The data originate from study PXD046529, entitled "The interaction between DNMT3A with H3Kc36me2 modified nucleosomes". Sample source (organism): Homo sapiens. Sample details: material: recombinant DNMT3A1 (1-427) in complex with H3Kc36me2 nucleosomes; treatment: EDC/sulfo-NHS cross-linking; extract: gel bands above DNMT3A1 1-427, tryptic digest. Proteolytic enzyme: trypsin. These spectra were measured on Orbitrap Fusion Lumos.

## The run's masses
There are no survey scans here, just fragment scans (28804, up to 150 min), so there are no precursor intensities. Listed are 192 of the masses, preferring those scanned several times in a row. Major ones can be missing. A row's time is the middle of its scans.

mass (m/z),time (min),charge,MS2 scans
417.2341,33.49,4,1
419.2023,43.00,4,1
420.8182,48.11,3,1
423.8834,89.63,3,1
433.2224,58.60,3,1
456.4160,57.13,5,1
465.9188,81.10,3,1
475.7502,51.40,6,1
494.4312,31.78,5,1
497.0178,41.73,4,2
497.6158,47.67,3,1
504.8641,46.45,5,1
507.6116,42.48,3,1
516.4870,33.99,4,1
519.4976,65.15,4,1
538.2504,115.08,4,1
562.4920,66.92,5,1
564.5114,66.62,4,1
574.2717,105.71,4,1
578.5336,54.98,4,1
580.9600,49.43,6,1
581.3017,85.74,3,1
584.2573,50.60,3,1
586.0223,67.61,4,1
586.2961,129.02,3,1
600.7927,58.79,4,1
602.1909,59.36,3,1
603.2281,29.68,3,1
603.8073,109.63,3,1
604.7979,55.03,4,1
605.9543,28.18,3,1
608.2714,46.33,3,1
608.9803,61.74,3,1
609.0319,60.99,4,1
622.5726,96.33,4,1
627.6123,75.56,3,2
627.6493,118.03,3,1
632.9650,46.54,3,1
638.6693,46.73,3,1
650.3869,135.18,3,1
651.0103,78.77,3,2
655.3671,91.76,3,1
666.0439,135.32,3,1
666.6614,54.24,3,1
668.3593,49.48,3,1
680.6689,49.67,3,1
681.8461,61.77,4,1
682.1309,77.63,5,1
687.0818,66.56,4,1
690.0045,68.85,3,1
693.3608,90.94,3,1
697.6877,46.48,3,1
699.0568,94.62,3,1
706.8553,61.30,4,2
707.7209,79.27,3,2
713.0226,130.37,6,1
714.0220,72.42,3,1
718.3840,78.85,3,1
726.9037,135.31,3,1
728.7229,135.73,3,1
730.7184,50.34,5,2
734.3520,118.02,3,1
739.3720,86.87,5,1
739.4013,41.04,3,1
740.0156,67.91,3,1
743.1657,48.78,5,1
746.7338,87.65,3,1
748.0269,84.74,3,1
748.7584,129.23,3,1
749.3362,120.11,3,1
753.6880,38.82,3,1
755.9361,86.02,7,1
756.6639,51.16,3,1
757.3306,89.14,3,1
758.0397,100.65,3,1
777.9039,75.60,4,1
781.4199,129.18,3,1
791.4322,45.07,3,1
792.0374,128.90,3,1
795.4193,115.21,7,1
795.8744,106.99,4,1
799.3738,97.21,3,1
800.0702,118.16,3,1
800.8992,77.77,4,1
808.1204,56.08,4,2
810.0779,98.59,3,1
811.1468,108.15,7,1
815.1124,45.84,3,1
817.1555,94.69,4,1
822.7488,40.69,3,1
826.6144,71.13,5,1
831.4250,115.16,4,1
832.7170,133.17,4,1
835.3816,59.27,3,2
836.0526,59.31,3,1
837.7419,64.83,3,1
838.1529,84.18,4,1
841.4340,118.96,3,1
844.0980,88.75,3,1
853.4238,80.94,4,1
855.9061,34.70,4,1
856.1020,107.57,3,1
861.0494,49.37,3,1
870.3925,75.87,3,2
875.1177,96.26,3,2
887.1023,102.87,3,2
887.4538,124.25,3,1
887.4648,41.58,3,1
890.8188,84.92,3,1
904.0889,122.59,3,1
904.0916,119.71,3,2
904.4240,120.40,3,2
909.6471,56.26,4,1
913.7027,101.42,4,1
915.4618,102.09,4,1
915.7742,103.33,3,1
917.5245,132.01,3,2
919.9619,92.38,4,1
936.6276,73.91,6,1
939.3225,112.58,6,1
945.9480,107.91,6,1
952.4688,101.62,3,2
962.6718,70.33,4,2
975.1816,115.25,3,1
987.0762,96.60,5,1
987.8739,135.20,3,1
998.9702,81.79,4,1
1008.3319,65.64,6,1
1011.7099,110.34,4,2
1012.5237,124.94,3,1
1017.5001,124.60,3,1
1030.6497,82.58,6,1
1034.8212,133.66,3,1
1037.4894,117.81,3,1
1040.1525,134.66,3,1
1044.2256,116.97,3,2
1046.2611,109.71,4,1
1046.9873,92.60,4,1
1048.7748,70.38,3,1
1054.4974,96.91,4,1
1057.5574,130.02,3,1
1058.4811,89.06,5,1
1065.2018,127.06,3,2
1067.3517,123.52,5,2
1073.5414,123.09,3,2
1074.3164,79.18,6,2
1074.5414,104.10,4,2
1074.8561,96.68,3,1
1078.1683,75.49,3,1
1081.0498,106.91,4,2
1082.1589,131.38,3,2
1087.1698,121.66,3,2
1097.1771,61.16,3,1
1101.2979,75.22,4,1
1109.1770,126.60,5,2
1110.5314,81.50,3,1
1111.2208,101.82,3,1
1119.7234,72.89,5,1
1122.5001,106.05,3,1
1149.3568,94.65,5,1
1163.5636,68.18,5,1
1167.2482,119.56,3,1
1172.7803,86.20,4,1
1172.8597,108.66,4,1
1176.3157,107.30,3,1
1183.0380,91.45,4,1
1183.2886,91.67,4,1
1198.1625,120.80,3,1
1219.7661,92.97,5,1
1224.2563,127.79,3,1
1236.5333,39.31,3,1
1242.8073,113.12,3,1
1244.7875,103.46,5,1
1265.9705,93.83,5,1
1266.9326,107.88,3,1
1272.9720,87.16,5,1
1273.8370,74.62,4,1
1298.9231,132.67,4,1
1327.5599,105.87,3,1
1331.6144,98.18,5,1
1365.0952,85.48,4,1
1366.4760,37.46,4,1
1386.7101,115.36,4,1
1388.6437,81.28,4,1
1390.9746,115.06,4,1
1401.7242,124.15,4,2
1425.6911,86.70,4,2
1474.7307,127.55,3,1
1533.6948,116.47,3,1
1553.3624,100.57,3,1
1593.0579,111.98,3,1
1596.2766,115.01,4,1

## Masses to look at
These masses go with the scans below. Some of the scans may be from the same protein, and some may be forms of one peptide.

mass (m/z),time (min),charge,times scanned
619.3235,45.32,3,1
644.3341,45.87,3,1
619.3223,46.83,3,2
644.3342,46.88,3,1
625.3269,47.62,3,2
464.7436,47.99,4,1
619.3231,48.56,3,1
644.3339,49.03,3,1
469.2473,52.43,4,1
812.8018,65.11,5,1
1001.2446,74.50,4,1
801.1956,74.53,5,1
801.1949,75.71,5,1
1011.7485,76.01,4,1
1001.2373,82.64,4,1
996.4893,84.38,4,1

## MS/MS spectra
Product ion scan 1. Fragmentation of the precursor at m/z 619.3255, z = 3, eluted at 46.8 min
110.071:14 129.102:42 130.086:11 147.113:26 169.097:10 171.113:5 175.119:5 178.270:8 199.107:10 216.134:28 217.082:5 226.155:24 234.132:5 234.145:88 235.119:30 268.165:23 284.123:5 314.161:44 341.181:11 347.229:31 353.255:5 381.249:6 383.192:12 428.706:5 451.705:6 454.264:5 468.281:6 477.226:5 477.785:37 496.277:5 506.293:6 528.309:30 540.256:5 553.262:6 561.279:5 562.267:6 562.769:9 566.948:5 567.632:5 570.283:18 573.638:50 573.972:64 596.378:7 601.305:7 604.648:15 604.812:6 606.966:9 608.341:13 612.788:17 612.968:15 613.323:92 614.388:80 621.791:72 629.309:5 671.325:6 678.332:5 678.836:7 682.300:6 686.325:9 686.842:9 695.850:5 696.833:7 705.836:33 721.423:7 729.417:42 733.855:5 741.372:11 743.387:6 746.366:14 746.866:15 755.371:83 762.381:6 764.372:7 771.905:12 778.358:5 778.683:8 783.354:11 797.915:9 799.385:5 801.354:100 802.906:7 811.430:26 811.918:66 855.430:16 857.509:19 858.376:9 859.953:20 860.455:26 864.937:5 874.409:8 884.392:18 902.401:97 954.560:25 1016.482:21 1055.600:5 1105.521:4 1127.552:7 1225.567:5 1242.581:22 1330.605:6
ID: HPPVE(-18.01)SGDTPKDPAVISK (0.35) or HPPVES(-18.01)GDTPKDPAVISK (0.30) or HPPVESGD(-18.01)TPKDPAVISK (0.20)
From: DNA (cytosine-5)-methyltransferase 3A (DNMT3A, Q9Y6K1)
Matched peaks, assuming the first:
m/z 110.071: Imm-H
m/z 129.102: y1-18
m/z 130.086: y1-17
m/z 147.113: y1
m/z 169.097: internal-PA
m/z 171.113: internal-AV
m/z 199.107: internal-TP
m/z 216.134: y2-18
m/z 217.082: internal-DT
m/z 226.155: internal-PK
m/z 234.145: y2
m/z 235.119: b2
m/z 268.165: internal-PAV
m/z 284.123: internal-DPA
m/z 314.161: b3-18
m/z 341.181: internal-PKD
m/z 347.229: y3
m/z 381.249: internal-PAVI
m/z 383.192: internal-DPAV
m/z 451.705: b9^2+
m/z 468.281: internal-PAVIS
m/z 477.785: y9^2+
m/z 528.309: y10^2+
m/z 573.638: y17^3+
m/z 573.972: y17^3+ isotope
m/z 596.378: y6-18
m/z 608.341: internal-PKDPAV
m/z 612.788: b12-18^2+
m/z 613.323: prec-18^3+
m/z 614.388: y6
m/z 621.791: b12^2+
m/z 629.309: b6
m/z 686.325: b7
m/z 696.833: b14-18^2+
m/z 705.836: b14^2+
m/z 729.417: y7
m/z 746.366: b15-18^2+
m/z 746.866: b15-17^2+
m/z 755.371: b15^2+
m/z 801.354: b8
m/z 802.906: b16-18^2+
m/z 811.430: y16^2+
m/z 811.918: b16^2+
m/z 855.430: b17^2+
m/z 857.509: y8
m/z 859.953: y17^2+
m/z 860.455: y17^2+ isotope
m/z 874.409: a9
m/z 884.392: b9-18
m/z 902.401: b9
m/z 954.560: y9
m/z 1055.600: y10
m/z 1127.552: b11
m/z 1242.581: b12

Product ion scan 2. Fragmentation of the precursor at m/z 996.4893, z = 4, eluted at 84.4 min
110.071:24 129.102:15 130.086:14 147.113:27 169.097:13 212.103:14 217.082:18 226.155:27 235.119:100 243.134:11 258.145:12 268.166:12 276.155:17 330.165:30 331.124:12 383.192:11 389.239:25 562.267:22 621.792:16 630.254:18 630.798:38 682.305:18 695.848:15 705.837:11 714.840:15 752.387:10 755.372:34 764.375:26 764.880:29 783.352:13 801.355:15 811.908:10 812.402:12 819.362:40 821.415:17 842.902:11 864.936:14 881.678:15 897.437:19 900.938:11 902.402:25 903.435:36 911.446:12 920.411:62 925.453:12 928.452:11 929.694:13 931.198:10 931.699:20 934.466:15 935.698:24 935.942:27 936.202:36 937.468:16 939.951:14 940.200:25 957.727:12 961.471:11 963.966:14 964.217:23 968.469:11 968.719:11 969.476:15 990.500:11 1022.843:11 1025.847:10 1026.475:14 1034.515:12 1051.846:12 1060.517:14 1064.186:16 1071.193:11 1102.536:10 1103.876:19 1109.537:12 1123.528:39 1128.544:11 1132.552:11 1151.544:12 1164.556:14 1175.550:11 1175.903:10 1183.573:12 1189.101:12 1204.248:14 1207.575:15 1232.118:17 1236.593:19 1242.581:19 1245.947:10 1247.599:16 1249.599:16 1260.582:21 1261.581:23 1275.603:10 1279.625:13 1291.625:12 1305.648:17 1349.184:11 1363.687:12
ID: no confident match

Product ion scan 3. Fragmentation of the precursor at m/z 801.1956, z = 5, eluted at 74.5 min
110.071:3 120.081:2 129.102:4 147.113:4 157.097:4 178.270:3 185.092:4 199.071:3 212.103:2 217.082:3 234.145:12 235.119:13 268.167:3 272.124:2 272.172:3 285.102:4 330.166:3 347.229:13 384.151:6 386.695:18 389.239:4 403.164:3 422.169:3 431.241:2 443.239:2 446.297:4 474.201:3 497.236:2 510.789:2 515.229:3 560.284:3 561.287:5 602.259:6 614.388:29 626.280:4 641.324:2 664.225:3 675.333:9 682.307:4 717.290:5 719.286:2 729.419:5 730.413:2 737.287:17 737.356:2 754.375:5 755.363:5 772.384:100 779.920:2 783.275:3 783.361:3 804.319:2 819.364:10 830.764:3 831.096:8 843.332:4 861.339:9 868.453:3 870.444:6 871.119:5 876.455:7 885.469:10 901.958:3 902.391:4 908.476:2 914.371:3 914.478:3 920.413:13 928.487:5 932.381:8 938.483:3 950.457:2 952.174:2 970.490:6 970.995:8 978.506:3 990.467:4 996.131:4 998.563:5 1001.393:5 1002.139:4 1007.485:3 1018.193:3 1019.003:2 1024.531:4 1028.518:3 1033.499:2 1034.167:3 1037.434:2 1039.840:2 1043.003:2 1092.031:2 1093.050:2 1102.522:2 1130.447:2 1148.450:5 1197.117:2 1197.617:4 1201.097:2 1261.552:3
ID: HPPVESGDTPKDPAVISKSPSMAQDSGASELLPNGDLEK isolated at M+1 (0.90)
From: DNA (cytosine-5)-methyltransferase 3A (DNMT3A, Q9Y6K1)
Matched peaks:
m/z 110.071: Imm-H
m/z 129.102: y1-18
m/z 147.113: y1
m/z 157.097: internal-SP-28
m/z 185.092: internal-SP
m/z 199.071: internal-ES-18
m/z 212.103: internal-PN
m/z 217.082: internal-ES
m/z 235.119: b2
m/z 268.167: internal-PAV
m/z 272.124: internal-SPS
m/z 330.166: internal-SEL
m/z 384.151: internal-PNGD
m/z 386.695: y7^2+
m/z 389.239: y3
m/z 403.164: internal-SPSM
m/z 431.241: b4
m/z 443.239: y8^2+
m/z 497.236: internal-PNGDL
m/z 515.229: internal-PSMAQ
m/z 560.284: b5
m/z 561.287: y5
m/z 626.280: internal-PNGDLE
m/z 675.333: y6
m/z 754.375: y7-18
m/z 755.363: y7-17
m/z 772.384: y7
m/z 819.364: b8
m/z 885.469: y8
m/z 920.413: b9
m/z 928.487: b18^2+
m/z 998.563: y9

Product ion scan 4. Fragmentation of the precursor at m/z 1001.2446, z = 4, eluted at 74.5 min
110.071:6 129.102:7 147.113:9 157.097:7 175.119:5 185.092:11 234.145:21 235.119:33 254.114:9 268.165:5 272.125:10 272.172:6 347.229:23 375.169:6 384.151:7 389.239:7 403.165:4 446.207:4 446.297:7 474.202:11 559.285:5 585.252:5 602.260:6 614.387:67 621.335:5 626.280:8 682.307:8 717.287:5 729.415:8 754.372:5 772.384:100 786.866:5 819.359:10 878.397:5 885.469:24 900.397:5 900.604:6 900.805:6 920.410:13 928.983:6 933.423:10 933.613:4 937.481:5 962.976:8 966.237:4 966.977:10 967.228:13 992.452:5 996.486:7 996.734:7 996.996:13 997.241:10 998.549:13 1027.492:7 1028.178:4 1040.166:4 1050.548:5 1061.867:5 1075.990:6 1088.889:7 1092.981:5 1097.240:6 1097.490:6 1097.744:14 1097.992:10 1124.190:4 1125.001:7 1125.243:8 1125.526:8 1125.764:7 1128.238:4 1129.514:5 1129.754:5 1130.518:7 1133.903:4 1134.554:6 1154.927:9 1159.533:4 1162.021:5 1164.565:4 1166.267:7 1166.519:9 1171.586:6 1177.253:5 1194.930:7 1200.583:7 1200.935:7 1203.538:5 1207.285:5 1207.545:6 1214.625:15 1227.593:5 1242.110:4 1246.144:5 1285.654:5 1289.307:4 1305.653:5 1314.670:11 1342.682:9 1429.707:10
ID: HPPVESGDTPKDPAVISKSPSMAQDSGASELLPNGDLEK isolated at M+1 (0.90)
From: DNA (cytosine-5)-methyltransferase 3A (DNMT3A, Q9Y6K1)
Matched peaks:
m/z 110.071: Imm-H
m/z 129.102: y1-18
m/z 147.113: y1
m/z 235.119: b2
m/z 254.114: internal-SPS-18
m/z 268.165: internal-PAV
m/z 272.125: internal-SPS
m/z 384.151: internal-PNGD
m/z 389.239: y3
m/z 403.165: internal-SPSM
m/z 585.252: internal-PVESGD
m/z 626.280: internal-PNGDLE
m/z 754.372: y7-18
m/z 772.384: y7
m/z 819.359: b8
m/z 885.469: y8
m/z 920.410: b9
m/z 996.486: prec-18^4+
m/z 996.734: prec-17^4+
m/z 998.549: y9
m/z 1214.625: y11
m/z 1285.654: y12
m/z 1342.682: y13
m/z 1429.707: y14

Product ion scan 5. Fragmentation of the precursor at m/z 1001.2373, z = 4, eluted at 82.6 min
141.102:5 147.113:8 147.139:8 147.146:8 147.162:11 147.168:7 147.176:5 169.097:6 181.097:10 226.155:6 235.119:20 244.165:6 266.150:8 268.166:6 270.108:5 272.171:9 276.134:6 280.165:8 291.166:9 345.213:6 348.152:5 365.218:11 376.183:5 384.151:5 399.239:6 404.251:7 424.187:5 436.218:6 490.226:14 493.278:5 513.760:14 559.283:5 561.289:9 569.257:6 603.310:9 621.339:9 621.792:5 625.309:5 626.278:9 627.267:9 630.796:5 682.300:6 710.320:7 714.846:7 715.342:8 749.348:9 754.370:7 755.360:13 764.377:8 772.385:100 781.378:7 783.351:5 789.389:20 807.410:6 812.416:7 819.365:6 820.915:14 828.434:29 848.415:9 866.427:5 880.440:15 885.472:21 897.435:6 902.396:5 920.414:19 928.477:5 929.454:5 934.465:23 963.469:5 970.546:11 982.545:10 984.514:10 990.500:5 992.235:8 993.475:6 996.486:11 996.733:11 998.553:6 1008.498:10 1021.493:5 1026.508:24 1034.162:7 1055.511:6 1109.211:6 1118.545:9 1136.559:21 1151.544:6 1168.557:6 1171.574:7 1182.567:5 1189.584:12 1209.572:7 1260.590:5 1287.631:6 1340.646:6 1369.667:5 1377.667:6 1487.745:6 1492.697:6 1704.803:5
ID: HPPVESGDTPKDPAVISKSPSMAQ(+0.98)DSGASELLPNGDLEK (0.80) or HPPVESGDTPKDPAVISKSPSMAQDSGASELLPNGDLEK isolated at M+1 (0.10)
From: DNA (cytosine-5)-methyltransferase 3A (DNMT3A, Q9Y6K1)
Matched peaks, assuming the first:
m/z 147.113: y1
m/z 235.119: b2
m/z 268.166: internal-PAV
m/z 384.151: internal-PNGD
m/z 561.289: y5
m/z 621.792: b12-18^2+
m/z 626.278: internal-PNGDLE
m/z 630.796: b12^2+
m/z 714.846: b14^2+
m/z 715.342: b14^2+ isotope
m/z 754.370: y7-18
m/z 755.360: y7-17
m/z 764.377: b15^2+
m/z 772.385: y7
m/z 812.416: b16-17^2+
m/z 819.365: b8
m/z 820.915: b16^2+
m/z 885.472: y8
m/z 902.396: b9-18
m/z 920.414: b9
m/z 928.477: b18^2+
m/z 996.733: prec-18^4+
m/z 998.553: y9
m/z 1260.590: b12
m/z 1287.631: y25^2+

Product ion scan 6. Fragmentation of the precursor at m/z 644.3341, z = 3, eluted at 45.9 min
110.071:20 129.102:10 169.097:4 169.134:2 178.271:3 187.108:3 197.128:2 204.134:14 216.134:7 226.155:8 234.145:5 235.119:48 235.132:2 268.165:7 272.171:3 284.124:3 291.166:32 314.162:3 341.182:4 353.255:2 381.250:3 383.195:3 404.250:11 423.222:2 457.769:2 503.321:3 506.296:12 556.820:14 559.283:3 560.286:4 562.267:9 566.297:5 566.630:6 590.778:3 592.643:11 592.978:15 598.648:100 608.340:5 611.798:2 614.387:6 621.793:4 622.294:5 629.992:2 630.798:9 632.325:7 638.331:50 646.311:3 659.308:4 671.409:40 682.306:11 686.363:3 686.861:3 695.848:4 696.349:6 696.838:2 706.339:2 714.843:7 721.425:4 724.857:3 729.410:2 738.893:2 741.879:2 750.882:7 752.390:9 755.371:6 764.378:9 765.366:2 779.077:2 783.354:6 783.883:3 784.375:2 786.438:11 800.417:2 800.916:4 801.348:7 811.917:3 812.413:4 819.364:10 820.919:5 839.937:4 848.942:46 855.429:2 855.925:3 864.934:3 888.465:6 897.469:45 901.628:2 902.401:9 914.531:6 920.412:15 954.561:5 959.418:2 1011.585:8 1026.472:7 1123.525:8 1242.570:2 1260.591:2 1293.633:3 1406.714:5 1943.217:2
ID: no confident match

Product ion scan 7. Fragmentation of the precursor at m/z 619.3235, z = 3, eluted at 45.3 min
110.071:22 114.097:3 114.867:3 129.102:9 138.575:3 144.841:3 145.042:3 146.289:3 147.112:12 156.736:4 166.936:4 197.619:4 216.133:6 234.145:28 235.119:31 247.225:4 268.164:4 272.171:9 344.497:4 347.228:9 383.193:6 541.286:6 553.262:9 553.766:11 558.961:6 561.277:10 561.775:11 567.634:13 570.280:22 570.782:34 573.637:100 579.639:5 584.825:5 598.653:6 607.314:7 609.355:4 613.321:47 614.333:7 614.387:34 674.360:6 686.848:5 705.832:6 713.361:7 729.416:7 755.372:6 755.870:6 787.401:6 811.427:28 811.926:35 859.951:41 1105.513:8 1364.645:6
ID: HPPVE(-18.01)SGDTPKDPAVISK (0.45) or HPPVES(-18.01)GDTPKDPAVISK (0.35)
From: DNA (cytosine-5)-methyltransferase 3A (DNMT3A, Q9Y6K1), if the peptide is right
Matched peaks, assuming the first:
m/z 110.071: Imm-H
m/z 129.102: y1-18
m/z 147.112: y1
m/z 216.133: y2-18
m/z 234.145: y2
m/z 235.119: b2
m/z 268.164: internal-PAV
m/z 347.228: y3
m/z 383.193: internal-DPAV
m/z 541.286: y16^3+
m/z 573.637: y17^3+
m/z 613.321: prec-18^3+
m/z 614.333: y12^2+
m/z 614.387: y6
m/z 705.832: b14^2+
m/z 713.361: y14^2+
m/z 729.416: y7
m/z 755.372: b15^2+
m/z 755.870: b15^2+ isotope
m/z 811.427: y16^2+
m/z 811.926: b16^2+
m/z 859.951: y17^2+

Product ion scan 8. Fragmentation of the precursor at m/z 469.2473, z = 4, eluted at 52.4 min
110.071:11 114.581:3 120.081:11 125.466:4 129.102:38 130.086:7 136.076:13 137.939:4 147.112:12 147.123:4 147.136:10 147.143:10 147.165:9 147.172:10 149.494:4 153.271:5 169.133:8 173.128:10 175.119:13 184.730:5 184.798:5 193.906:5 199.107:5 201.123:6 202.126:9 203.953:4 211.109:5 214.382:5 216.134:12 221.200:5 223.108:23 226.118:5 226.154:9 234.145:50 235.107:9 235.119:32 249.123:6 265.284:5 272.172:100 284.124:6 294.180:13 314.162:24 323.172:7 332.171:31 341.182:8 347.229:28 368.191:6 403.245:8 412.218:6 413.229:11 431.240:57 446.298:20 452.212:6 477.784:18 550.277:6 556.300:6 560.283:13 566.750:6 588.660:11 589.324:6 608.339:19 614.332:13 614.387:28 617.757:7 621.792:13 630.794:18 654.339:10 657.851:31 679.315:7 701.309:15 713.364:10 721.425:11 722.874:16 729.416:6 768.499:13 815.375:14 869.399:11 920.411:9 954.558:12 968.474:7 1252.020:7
ID: HPPVESGDTPKDPAVISK (0.99)
From: DNA (cytosine-5)-methyltransferase 3A (DNMT3A, Q9Y6K1)
Matched peaks:
m/z 110.071: Imm-H
m/z 129.102: y1-18
m/z 130.086: y1-17
m/z 147.112: y1
m/z 173.128: internal-IS-28
m/z 199.107: internal-TP
m/z 201.123: internal-IS
m/z 216.134: y2-18
m/z 226.154: internal-PK
m/z 234.145: y2
m/z 235.119: b2
m/z 284.124: internal-DPA
m/z 294.180: internal-PPV
m/z 314.162: b3-18
m/z 332.171: b3
m/z 341.182: internal-PKD
m/z 347.229: y3
m/z 403.245: a4
m/z 412.218: internal-KDPA
m/z 413.229: b4-18
m/z 431.240: b4
m/z 446.298: y4
m/z 477.784: y9^2+
m/z 560.283: b5
m/z 608.339: internal-PKDPAV
m/z 614.332: y12^2+
m/z 614.387: y6
m/z 621.792: b12-18^2+
m/z 630.794: b12^2+
m/z 657.851: y13^2+
m/z 713.364: y14-18^2+
m/z 729.416: y7
m/z 920.411: b9
m/z 954.558: y9

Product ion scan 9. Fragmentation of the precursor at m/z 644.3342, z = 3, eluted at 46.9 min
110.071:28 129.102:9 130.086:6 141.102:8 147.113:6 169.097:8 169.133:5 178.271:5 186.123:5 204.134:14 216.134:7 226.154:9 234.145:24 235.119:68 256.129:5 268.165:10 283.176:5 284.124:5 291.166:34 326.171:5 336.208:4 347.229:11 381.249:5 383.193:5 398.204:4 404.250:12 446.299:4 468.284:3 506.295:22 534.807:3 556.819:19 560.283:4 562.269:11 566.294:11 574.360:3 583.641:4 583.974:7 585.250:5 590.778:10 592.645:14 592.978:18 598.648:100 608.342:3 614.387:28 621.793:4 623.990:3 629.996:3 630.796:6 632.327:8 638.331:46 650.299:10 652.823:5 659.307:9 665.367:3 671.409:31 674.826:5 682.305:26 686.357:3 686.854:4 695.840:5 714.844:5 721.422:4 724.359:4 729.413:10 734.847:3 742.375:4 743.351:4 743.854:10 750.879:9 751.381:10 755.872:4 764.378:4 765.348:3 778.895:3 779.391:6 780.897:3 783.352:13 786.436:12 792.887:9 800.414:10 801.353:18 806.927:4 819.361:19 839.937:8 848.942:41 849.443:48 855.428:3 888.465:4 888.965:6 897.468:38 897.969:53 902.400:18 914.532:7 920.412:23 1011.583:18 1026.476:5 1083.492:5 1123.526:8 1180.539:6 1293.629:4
ID: no peptide assigned

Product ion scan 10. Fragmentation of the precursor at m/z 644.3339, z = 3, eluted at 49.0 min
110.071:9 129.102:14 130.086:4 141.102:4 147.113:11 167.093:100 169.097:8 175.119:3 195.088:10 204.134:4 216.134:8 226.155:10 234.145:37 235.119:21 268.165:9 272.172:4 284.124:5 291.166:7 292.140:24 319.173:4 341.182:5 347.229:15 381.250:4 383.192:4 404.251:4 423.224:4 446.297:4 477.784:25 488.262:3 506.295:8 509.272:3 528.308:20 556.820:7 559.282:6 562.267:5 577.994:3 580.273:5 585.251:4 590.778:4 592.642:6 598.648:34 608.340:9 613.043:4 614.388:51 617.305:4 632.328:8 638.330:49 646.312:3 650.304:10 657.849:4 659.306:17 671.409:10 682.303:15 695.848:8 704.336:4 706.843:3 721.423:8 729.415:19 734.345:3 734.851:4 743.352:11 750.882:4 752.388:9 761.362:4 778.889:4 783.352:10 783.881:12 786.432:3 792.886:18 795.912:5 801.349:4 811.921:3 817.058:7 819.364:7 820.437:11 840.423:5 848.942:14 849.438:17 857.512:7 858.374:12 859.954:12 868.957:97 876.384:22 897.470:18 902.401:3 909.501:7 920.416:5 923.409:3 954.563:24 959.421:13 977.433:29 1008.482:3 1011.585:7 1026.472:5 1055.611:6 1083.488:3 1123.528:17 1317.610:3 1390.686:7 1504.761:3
Against scan 8, the neutral mass is about 57.02 Da heavier. Shared peaks include that scan's y2, y3, y4, y6, y7, y9, y9^2+ and y13^2+. Moved by the same mass, divided by the ion's charge: that scan's b2 to 292.140, b4 to 488.262, b5 to 617.305, b9 to 977.433, b12^2+ to 659.306.
ID: H(+57.02)PPVESGDTPKDPAVISK (0.55) or HPPVE(+57.02)SGDTPKDPAVISK (0.10) or (+57.02)-HPPVESGDTPKDPAVISK (0.10)
From: DNA (cytosine-5)-methyltransferase 3A (DNMT3A, Q9Y6K1), if the peptide is right
Matched peaks, assuming the first:
m/z 110.071: Imm-H
m/z 129.102: y1-18
m/z 130.086: y1-17
m/z 141.102: internal-PA-28
m/z 147.113: y1
m/z 167.093: a1
m/z 169.097: internal-PA
m/z 216.134: y2-18
m/z 226.155: internal-PK
m/z 234.145: y2
m/z 268.165: internal-PAV
m/z 284.124: internal-DPA
m/z 292.140: b2
m/z 341.182: internal-PKD
m/z 347.229: y3
m/z 381.250: internal-PAVI
m/z 383.192: internal-DPAV
m/z 423.224: internal-PPVE
m/z 446.297: y4
m/z 477.784: y9^2+
m/z 488.262: b4
m/z 509.272: internal-PKDPA
m/z 528.308: y10^2+
m/z 585.251: internal-PVESGD
m/z 608.340: internal-PKDPAV
m/z 614.388: y6
m/z 617.305: b5
m/z 638.330: prec-18^3+
m/z 650.304: b12-18^2+
m/z 657.849: y13^2+
m/z 659.306: b12^2+
m/z 704.336: b6
m/z 729.415: y7
m/z 734.345: b14-18^2+
m/z 734.851: b14-18^2+ isotope
m/z 743.352: b14^2+
m/z 761.362: b7
m/z 783.881: b15-18^2+
m/z 792.886: b15^2+
m/z 811.921: y16-17^2+
m/z 820.437: y16^2+
m/z 840.423: b16-18^2+
m/z 857.512: y8
m/z 858.374: b8-18
m/z 859.954: y17-18^2+
m/z 868.957: y17^2+
m/z 876.384: b8
m/z 954.563: y9
m/z 959.421: b9-18
m/z 977.433: b9
m/z 1055.611: y10
m/z 1317.610: b12

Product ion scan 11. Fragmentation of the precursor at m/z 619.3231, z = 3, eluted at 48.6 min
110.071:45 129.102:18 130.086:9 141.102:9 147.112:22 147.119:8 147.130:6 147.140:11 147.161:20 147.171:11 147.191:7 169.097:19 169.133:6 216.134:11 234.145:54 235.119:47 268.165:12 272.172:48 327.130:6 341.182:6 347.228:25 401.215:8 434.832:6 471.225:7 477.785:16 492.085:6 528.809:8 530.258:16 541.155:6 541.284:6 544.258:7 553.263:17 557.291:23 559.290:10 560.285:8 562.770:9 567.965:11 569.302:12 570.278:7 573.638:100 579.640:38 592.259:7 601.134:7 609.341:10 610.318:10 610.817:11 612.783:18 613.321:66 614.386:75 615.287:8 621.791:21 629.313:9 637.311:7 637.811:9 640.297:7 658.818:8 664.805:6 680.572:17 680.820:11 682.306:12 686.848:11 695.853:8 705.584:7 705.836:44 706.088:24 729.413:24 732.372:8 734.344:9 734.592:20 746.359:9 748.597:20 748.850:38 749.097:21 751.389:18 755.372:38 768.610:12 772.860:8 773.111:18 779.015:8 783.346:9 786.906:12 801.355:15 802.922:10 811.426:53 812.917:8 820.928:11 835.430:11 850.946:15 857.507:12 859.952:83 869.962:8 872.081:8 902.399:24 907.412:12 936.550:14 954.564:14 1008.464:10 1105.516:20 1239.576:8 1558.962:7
ID: HPPVES(-18.01)GDTPKDPAVISK (0.45) or HPPVESGD(-18.01)TPKDPAVISK (0.40)
From: DNA (cytosine-5)-methyltransferase 3A (DNMT3A, Q9Y6K1)
Matched peaks, assuming the first:
m/z 110.071: Imm-H
m/z 129.102: y1-18
m/z 130.086: y1-17
m/z 141.102: internal-PA-28
m/z 147.112: y1
m/z 169.097: internal-PA
m/z 216.134: y2-18
m/z 234.145: y2
m/z 235.119: b2
m/z 268.165: internal-PAV
m/z 341.182: internal-PKD
m/z 347.228: y3
m/z 477.785: y9^2+
m/z 541.284: y16^3+
m/z 560.285: b5
m/z 573.638: y17^3+
m/z 612.783: b12-18^2+
m/z 613.321: prec-18^3+
m/z 614.386: y6
m/z 621.791: b12^2+
m/z 705.836: b14^2+
m/z 729.413: y7
m/z 746.359: b15-18^2+
m/z 755.372: b15^2+
m/z 783.346: b8-18
m/z 801.355: b8
m/z 811.426: y16^2+
m/z 850.946: y17-18^2+
m/z 857.507: y8
m/z 859.952: y17^2+
m/z 902.399: b9
m/z 936.550: y9-18
m/z 954.564: y9

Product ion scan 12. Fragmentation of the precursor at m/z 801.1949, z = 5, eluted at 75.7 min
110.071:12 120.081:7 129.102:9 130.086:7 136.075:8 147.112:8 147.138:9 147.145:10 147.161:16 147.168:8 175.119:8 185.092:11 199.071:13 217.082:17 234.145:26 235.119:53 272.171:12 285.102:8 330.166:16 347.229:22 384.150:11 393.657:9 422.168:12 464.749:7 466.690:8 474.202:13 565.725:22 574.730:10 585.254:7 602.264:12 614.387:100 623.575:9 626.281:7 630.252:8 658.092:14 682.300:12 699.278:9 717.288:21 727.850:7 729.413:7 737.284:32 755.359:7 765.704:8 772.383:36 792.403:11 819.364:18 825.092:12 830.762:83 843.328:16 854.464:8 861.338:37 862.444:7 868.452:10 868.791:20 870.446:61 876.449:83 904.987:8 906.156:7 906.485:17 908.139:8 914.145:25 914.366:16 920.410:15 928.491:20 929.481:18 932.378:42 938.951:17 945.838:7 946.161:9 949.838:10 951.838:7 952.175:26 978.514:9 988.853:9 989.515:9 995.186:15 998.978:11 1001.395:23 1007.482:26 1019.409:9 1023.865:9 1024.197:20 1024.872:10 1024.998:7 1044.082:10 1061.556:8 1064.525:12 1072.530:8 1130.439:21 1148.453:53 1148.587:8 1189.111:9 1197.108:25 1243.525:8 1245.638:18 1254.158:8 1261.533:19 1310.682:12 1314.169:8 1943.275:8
ID: HPPVESGDTPKDPAVISKSPSMAQDSGASELLPNGDLEK isolated at M+1 (0.60)
From: DNA (cytosine-5)-methyltransferase 3A (DNMT3A, Q9Y6K1), if the peptide is right
Matched peaks:
m/z 110.071: Imm-H
m/z 129.102: y1-18
m/z 130.086: y1-17
m/z 147.112: y1
m/z 235.119: b2
m/z 755.359: y7-17
m/z 772.383: y7
m/z 819.364: b8
m/z 920.410: b9

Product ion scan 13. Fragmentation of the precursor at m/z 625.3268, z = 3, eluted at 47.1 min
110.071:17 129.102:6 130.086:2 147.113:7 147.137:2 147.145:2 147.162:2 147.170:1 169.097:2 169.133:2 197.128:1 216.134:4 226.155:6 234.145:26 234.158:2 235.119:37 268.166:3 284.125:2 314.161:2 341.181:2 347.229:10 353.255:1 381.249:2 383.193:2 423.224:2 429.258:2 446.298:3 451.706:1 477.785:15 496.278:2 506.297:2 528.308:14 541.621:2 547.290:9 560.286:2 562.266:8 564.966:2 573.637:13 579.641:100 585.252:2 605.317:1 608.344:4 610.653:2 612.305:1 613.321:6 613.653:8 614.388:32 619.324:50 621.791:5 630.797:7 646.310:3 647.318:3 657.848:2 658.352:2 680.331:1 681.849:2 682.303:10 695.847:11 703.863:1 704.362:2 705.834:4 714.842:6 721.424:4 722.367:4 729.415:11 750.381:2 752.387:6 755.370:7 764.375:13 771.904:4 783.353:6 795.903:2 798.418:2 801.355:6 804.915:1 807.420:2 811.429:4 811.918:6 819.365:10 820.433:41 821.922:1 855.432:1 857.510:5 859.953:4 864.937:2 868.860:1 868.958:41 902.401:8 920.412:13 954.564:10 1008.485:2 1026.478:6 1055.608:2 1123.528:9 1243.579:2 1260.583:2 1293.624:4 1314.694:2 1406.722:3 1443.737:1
Same neutral mass as scan 8, at another charge, but 5 min earlier. Shared peaks include scan 8's y2, y3, y4, y6, y7, y9, y9^2+ and y13^2+.
ID: HPPVESGDTPKDPAVISK (0.99)
From: DNA (cytosine-5)-methyltransferase 3A (DNMT3A, Q9Y6K1)
Matched peaks:
m/z 110.071: Imm-H
m/z 129.102: y1-18
m/z 130.086: y1-17
m/z 147.113: y1
m/z 169.097: internal-PA
m/z 169.133: internal-PV-28
m/z 197.128: internal-PV
m/z 216.134: y2-18
m/z 226.155: internal-PK
m/z 234.145: y2
m/z 235.119: b2
m/z 268.166: internal-PAV
m/z 284.125: internal-DPA
m/z 314.161: b3-18
m/z 341.181: internal-PKD
m/z 347.229: y3
m/z 381.249: internal-PAVI
m/z 383.193: internal-DPAV
m/z 423.224: internal-PPVE
m/z 429.258: y8^2+
m/z 446.298: y4
m/z 451.706: b9-18^2+
m/z 477.785: y9^2+
m/z 528.308: y10^2+
m/z 547.290: y16^3+
m/z 560.286: b5
m/z 579.641: y17^3+
m/z 585.252: internal-PVESGD
m/z 608.344: internal-PKDPAV
m/z 614.388: y6
m/z 619.324: prec-18^3+
m/z 621.791: b12-18^2+
m/z 630.797: b12^2+
m/z 647.318: b6
m/z 657.848: y13^2+
m/z 658.352: y13^2+ isotope
m/z 705.834: b14-18^2+
m/z 714.842: b14^2+
m/z 722.367: y14^2+
m/z 729.415: y7
m/z 755.370: b15-18^2+
m/z 764.375: b15^2+
m/z 771.904: y15^2+
m/z 801.355: b8-18
m/z 811.429: y16-18^2+
m/z 811.918: b16-18^2+
m/z 819.365: b8
m/z 820.433: y16^2+
m/z 855.432: b17-18^2+
m/z 857.510: y8
m/z 859.953: y17-18^2+
m/z 868.958: y17^2+
m/z 902.401: b9-18
m/z 920.412: b9
m/z 954.564: y9
m/z 1055.608: y10
m/z 1260.583: b12
m/z 1314.694: y13
m/z 1443.737: y14

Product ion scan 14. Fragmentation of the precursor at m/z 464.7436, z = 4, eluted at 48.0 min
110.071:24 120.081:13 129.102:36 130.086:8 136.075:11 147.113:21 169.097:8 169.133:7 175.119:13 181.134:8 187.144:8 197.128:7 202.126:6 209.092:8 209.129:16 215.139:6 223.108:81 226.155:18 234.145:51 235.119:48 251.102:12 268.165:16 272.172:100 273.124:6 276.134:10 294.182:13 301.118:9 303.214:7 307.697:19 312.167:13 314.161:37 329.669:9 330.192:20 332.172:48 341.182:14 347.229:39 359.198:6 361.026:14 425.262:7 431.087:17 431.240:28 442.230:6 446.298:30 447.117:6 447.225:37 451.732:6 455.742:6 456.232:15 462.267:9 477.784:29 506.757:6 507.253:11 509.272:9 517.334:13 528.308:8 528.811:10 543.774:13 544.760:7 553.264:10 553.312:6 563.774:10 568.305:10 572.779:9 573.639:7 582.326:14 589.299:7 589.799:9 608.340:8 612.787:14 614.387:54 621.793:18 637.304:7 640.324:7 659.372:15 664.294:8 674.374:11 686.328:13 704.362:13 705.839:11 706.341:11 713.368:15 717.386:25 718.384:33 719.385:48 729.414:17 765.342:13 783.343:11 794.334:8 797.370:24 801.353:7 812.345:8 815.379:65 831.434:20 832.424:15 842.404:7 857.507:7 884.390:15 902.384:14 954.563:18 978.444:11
ID: HPPVE(-18.01)SGDTPKDPAVISK (0.30) or HPPVESGD(-18.01)TPKDPAVISK (0.30) or HPPVES(-18.01)GDTPKDPAVISK (0.25)
From: DNA (cytosine-5)-methyltransferase 3A (DNMT3A, Q9Y6K1)
Matched peaks, assuming the first:
m/z 110.071: Imm-H
m/z 129.102: y1-18
m/z 130.086: y1-17
m/z 147.113: y1
m/z 215.139: y4-17^2+
m/z 234.145: y2
m/z 235.119: b2
m/z 268.165: internal-PAV
m/z 294.182: internal-PPV
m/z 307.697: y6^2+
m/z 314.161: b3-18
m/z 332.172: b3
m/z 341.182: internal-PKD
m/z 347.229: y3
m/z 431.240: b4
m/z 442.230: internal-DTPK
m/z 446.298: y4
m/z 477.784: y9^2+
m/z 509.272: internal-PKDPA
m/z 517.334: y5
m/z 528.308: y10^2+
m/z 528.811: y10^2+ isotope
m/z 573.639: y17^3+
m/z 608.340: internal-PKDPAV
m/z 612.787: b12-18^2+
m/z 614.387: y6
m/z 621.793: b12^2+
m/z 686.328: b7
m/z 704.362: y14-18^2+
m/z 705.839: b14^2+
m/z 706.341: b14^2+ isotope
m/z 713.368: y14^2+
m/z 729.414: y7
m/z 783.343: b8-18
m/z 801.353: b8
m/z 857.507: y8
m/z 884.390: b9-18
m/z 954.563: y9

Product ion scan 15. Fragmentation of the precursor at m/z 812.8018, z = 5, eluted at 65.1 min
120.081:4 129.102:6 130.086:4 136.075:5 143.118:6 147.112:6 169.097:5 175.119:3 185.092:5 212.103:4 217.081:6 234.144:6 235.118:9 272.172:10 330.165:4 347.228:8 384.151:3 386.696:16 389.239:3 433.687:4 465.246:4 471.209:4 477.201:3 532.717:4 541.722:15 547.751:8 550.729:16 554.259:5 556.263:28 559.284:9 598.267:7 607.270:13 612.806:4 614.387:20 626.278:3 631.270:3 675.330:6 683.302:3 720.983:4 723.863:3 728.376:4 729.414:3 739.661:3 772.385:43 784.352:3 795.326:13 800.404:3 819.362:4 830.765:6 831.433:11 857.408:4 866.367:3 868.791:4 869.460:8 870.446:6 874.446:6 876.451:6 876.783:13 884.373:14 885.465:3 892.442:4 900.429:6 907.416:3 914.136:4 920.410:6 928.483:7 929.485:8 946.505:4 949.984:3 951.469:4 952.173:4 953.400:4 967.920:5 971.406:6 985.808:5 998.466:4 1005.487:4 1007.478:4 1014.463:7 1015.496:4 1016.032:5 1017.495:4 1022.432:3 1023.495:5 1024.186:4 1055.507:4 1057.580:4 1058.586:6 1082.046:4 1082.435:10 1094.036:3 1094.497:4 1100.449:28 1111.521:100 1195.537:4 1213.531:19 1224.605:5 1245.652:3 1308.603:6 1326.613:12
ID: HPPVESGDTPK(+42.01)DPAVISKSPSM(+15.99)AQDSGASELLPNGDLEK isolated at M+1 (0.45) or HPPVESGDTPKDPAVISK(+42.01)SPSM(+15.99)AQDSGASELLPNGDLEK isolated at M+1 (0.10)
From: DNA (cytosine-5)-methyltransferase 3A (DNMT3A, Q9Y6K1), if the peptide is right
Matched peaks, assuming the first:
m/z 129.102: y1-18
m/z 130.086: y1-17
m/z 143.118: Imm-K(ac)
m/z 147.112: y1
m/z 235.118: b2
m/z 386.696: y7^2+
m/z 389.239: y3
m/z 675.330: y6
m/z 772.385: y7
m/z 819.362: b8
m/z 885.465: y8
m/z 920.410: b9
m/z 1015.496: prec^4+

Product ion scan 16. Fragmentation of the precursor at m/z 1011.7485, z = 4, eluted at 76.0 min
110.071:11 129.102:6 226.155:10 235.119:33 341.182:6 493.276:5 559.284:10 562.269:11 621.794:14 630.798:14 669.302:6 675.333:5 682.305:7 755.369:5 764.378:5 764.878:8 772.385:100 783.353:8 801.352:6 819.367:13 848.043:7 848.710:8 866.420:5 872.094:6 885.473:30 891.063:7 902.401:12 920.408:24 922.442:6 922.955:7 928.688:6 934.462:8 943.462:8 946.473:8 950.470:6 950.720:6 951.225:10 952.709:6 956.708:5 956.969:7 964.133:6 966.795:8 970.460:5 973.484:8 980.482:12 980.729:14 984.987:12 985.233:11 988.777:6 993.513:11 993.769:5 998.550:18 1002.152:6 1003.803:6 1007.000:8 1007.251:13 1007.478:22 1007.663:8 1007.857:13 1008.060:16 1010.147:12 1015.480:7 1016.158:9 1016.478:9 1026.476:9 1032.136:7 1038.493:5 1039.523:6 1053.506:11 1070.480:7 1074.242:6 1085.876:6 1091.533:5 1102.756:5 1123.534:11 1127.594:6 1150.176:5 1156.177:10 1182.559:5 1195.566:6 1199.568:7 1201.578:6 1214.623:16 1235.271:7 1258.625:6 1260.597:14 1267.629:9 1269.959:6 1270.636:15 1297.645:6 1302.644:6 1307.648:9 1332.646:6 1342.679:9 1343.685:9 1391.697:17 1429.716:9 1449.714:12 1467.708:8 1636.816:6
ID: HPPVESGDTPKDPAVISK(+42.01)SPSMAQDSGASELLPNGDLEK isolated at M+1 (0.90)
From: DNA (cytosine-5)-methyltransferase 3A (DNMT3A, Q9Y6K1)
Matched peaks:
m/z 110.071: Imm-H
m/z 129.102: y1-18
m/z 226.155: internal-PK
m/z 235.119: b2
m/z 341.182: internal-PKD
m/z 621.794: b12-18^2+
m/z 630.798: b12^2+
m/z 675.333: y6
m/z 755.369: y7-17
m/z 764.378: b15^2+
m/z 764.878: b15^2+ isotope
m/z 772.385: y7
m/z 801.352: b8-18
m/z 819.367: b8
m/z 872.094: b25^3+
m/z 885.473: y8
m/z 902.401: b9-18
m/z 920.408: b9
m/z 966.795: y28^3+
m/z 998.550: y9
m/z 1007.000: prec-18^4+
m/z 1007.251: prec-17^4+
m/z 1053.506: b31^3+
m/z 1123.534: b33^3+
m/z 1127.594: y10
m/z 1214.623: y11
m/z 1258.625: y24^2+
m/z 1260.597: b12
m/z 1267.629: y12-18
m/z 1302.644: y38^3+
m/z 1307.648: b25^2+
m/z 1342.679: y13
m/z 1343.685: y26^2+
m/z 1429.716: y14
m/z 1449.714: y28^2+

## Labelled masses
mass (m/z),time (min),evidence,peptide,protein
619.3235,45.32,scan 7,HPPVE(-18.01)SGDTPKDPAVISK (only a guess),"DNMT3A, if the peptide is right"
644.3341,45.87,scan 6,unknown,-
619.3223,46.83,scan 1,HPPVE(-18.01)SGDTPKDPAVISK (site uncertain),DNMT3A
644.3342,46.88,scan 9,unknown,-
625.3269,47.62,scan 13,HPPVESGDTPKDPAVISK,DNMT3A
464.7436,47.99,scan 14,HPPVE(-18.01)SGDTPKDPAVISK (site uncertain),DNMT3A
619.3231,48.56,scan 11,HPPVES(-18.01)GDTPKDPAVISK (site uncertain),DNMT3A
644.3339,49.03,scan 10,H(+57.02)PPVESGDTPKDPAVISK (uncertain),"DNMT3A, if the peptide is right"
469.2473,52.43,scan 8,HPPVESGDTPKDPAVISK,DNMT3A
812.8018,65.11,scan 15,HPPVESGDTPK(+42.01)DPAVISKSPSM(+15.99)AQDSGASELLPNGDLEK isolated at M+1 (only a guess),"DNMT3A, if the peptide is right"
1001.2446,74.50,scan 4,HPPVESGDTPKDPAVISKSPSMAQDSGASELLPNGDLEK isolated at M+1,DNMT3A
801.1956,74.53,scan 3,HPPVESGDTPKDPAVISKSPSMAQDSGASELLPNGDLEK isolated at M+1,DNMT3A
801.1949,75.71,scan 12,HPPVESGDTPKDPAVISKSPSMAQDSGASELLPNGDLEK isolated at M+1 (uncertain),"DNMT3A, if the peptide is right"
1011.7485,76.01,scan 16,HPPVESGDTPKDPAVISK(+42.01)SPSMAQDSGASELLPNGDLEK isolated at M+1,DNMT3A
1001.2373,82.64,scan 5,HPPVESGDTPKDPAVISKSPSMAQ(+0.98)DSGASELLPNGDLEK (uncertain),DNMT3A
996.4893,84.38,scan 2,unknown,-

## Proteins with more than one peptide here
- Scans 1, 3, 4, 5, 8, 11, 13, 14 and 16: 2 peptides of DNA (cytosine-5)-methyltransferase 3A (DNMT3A, Q9Y6K1). These scans cover residues 57-95 of its 912 residues. Scans 7, 10, 12 and 15 may belong here too.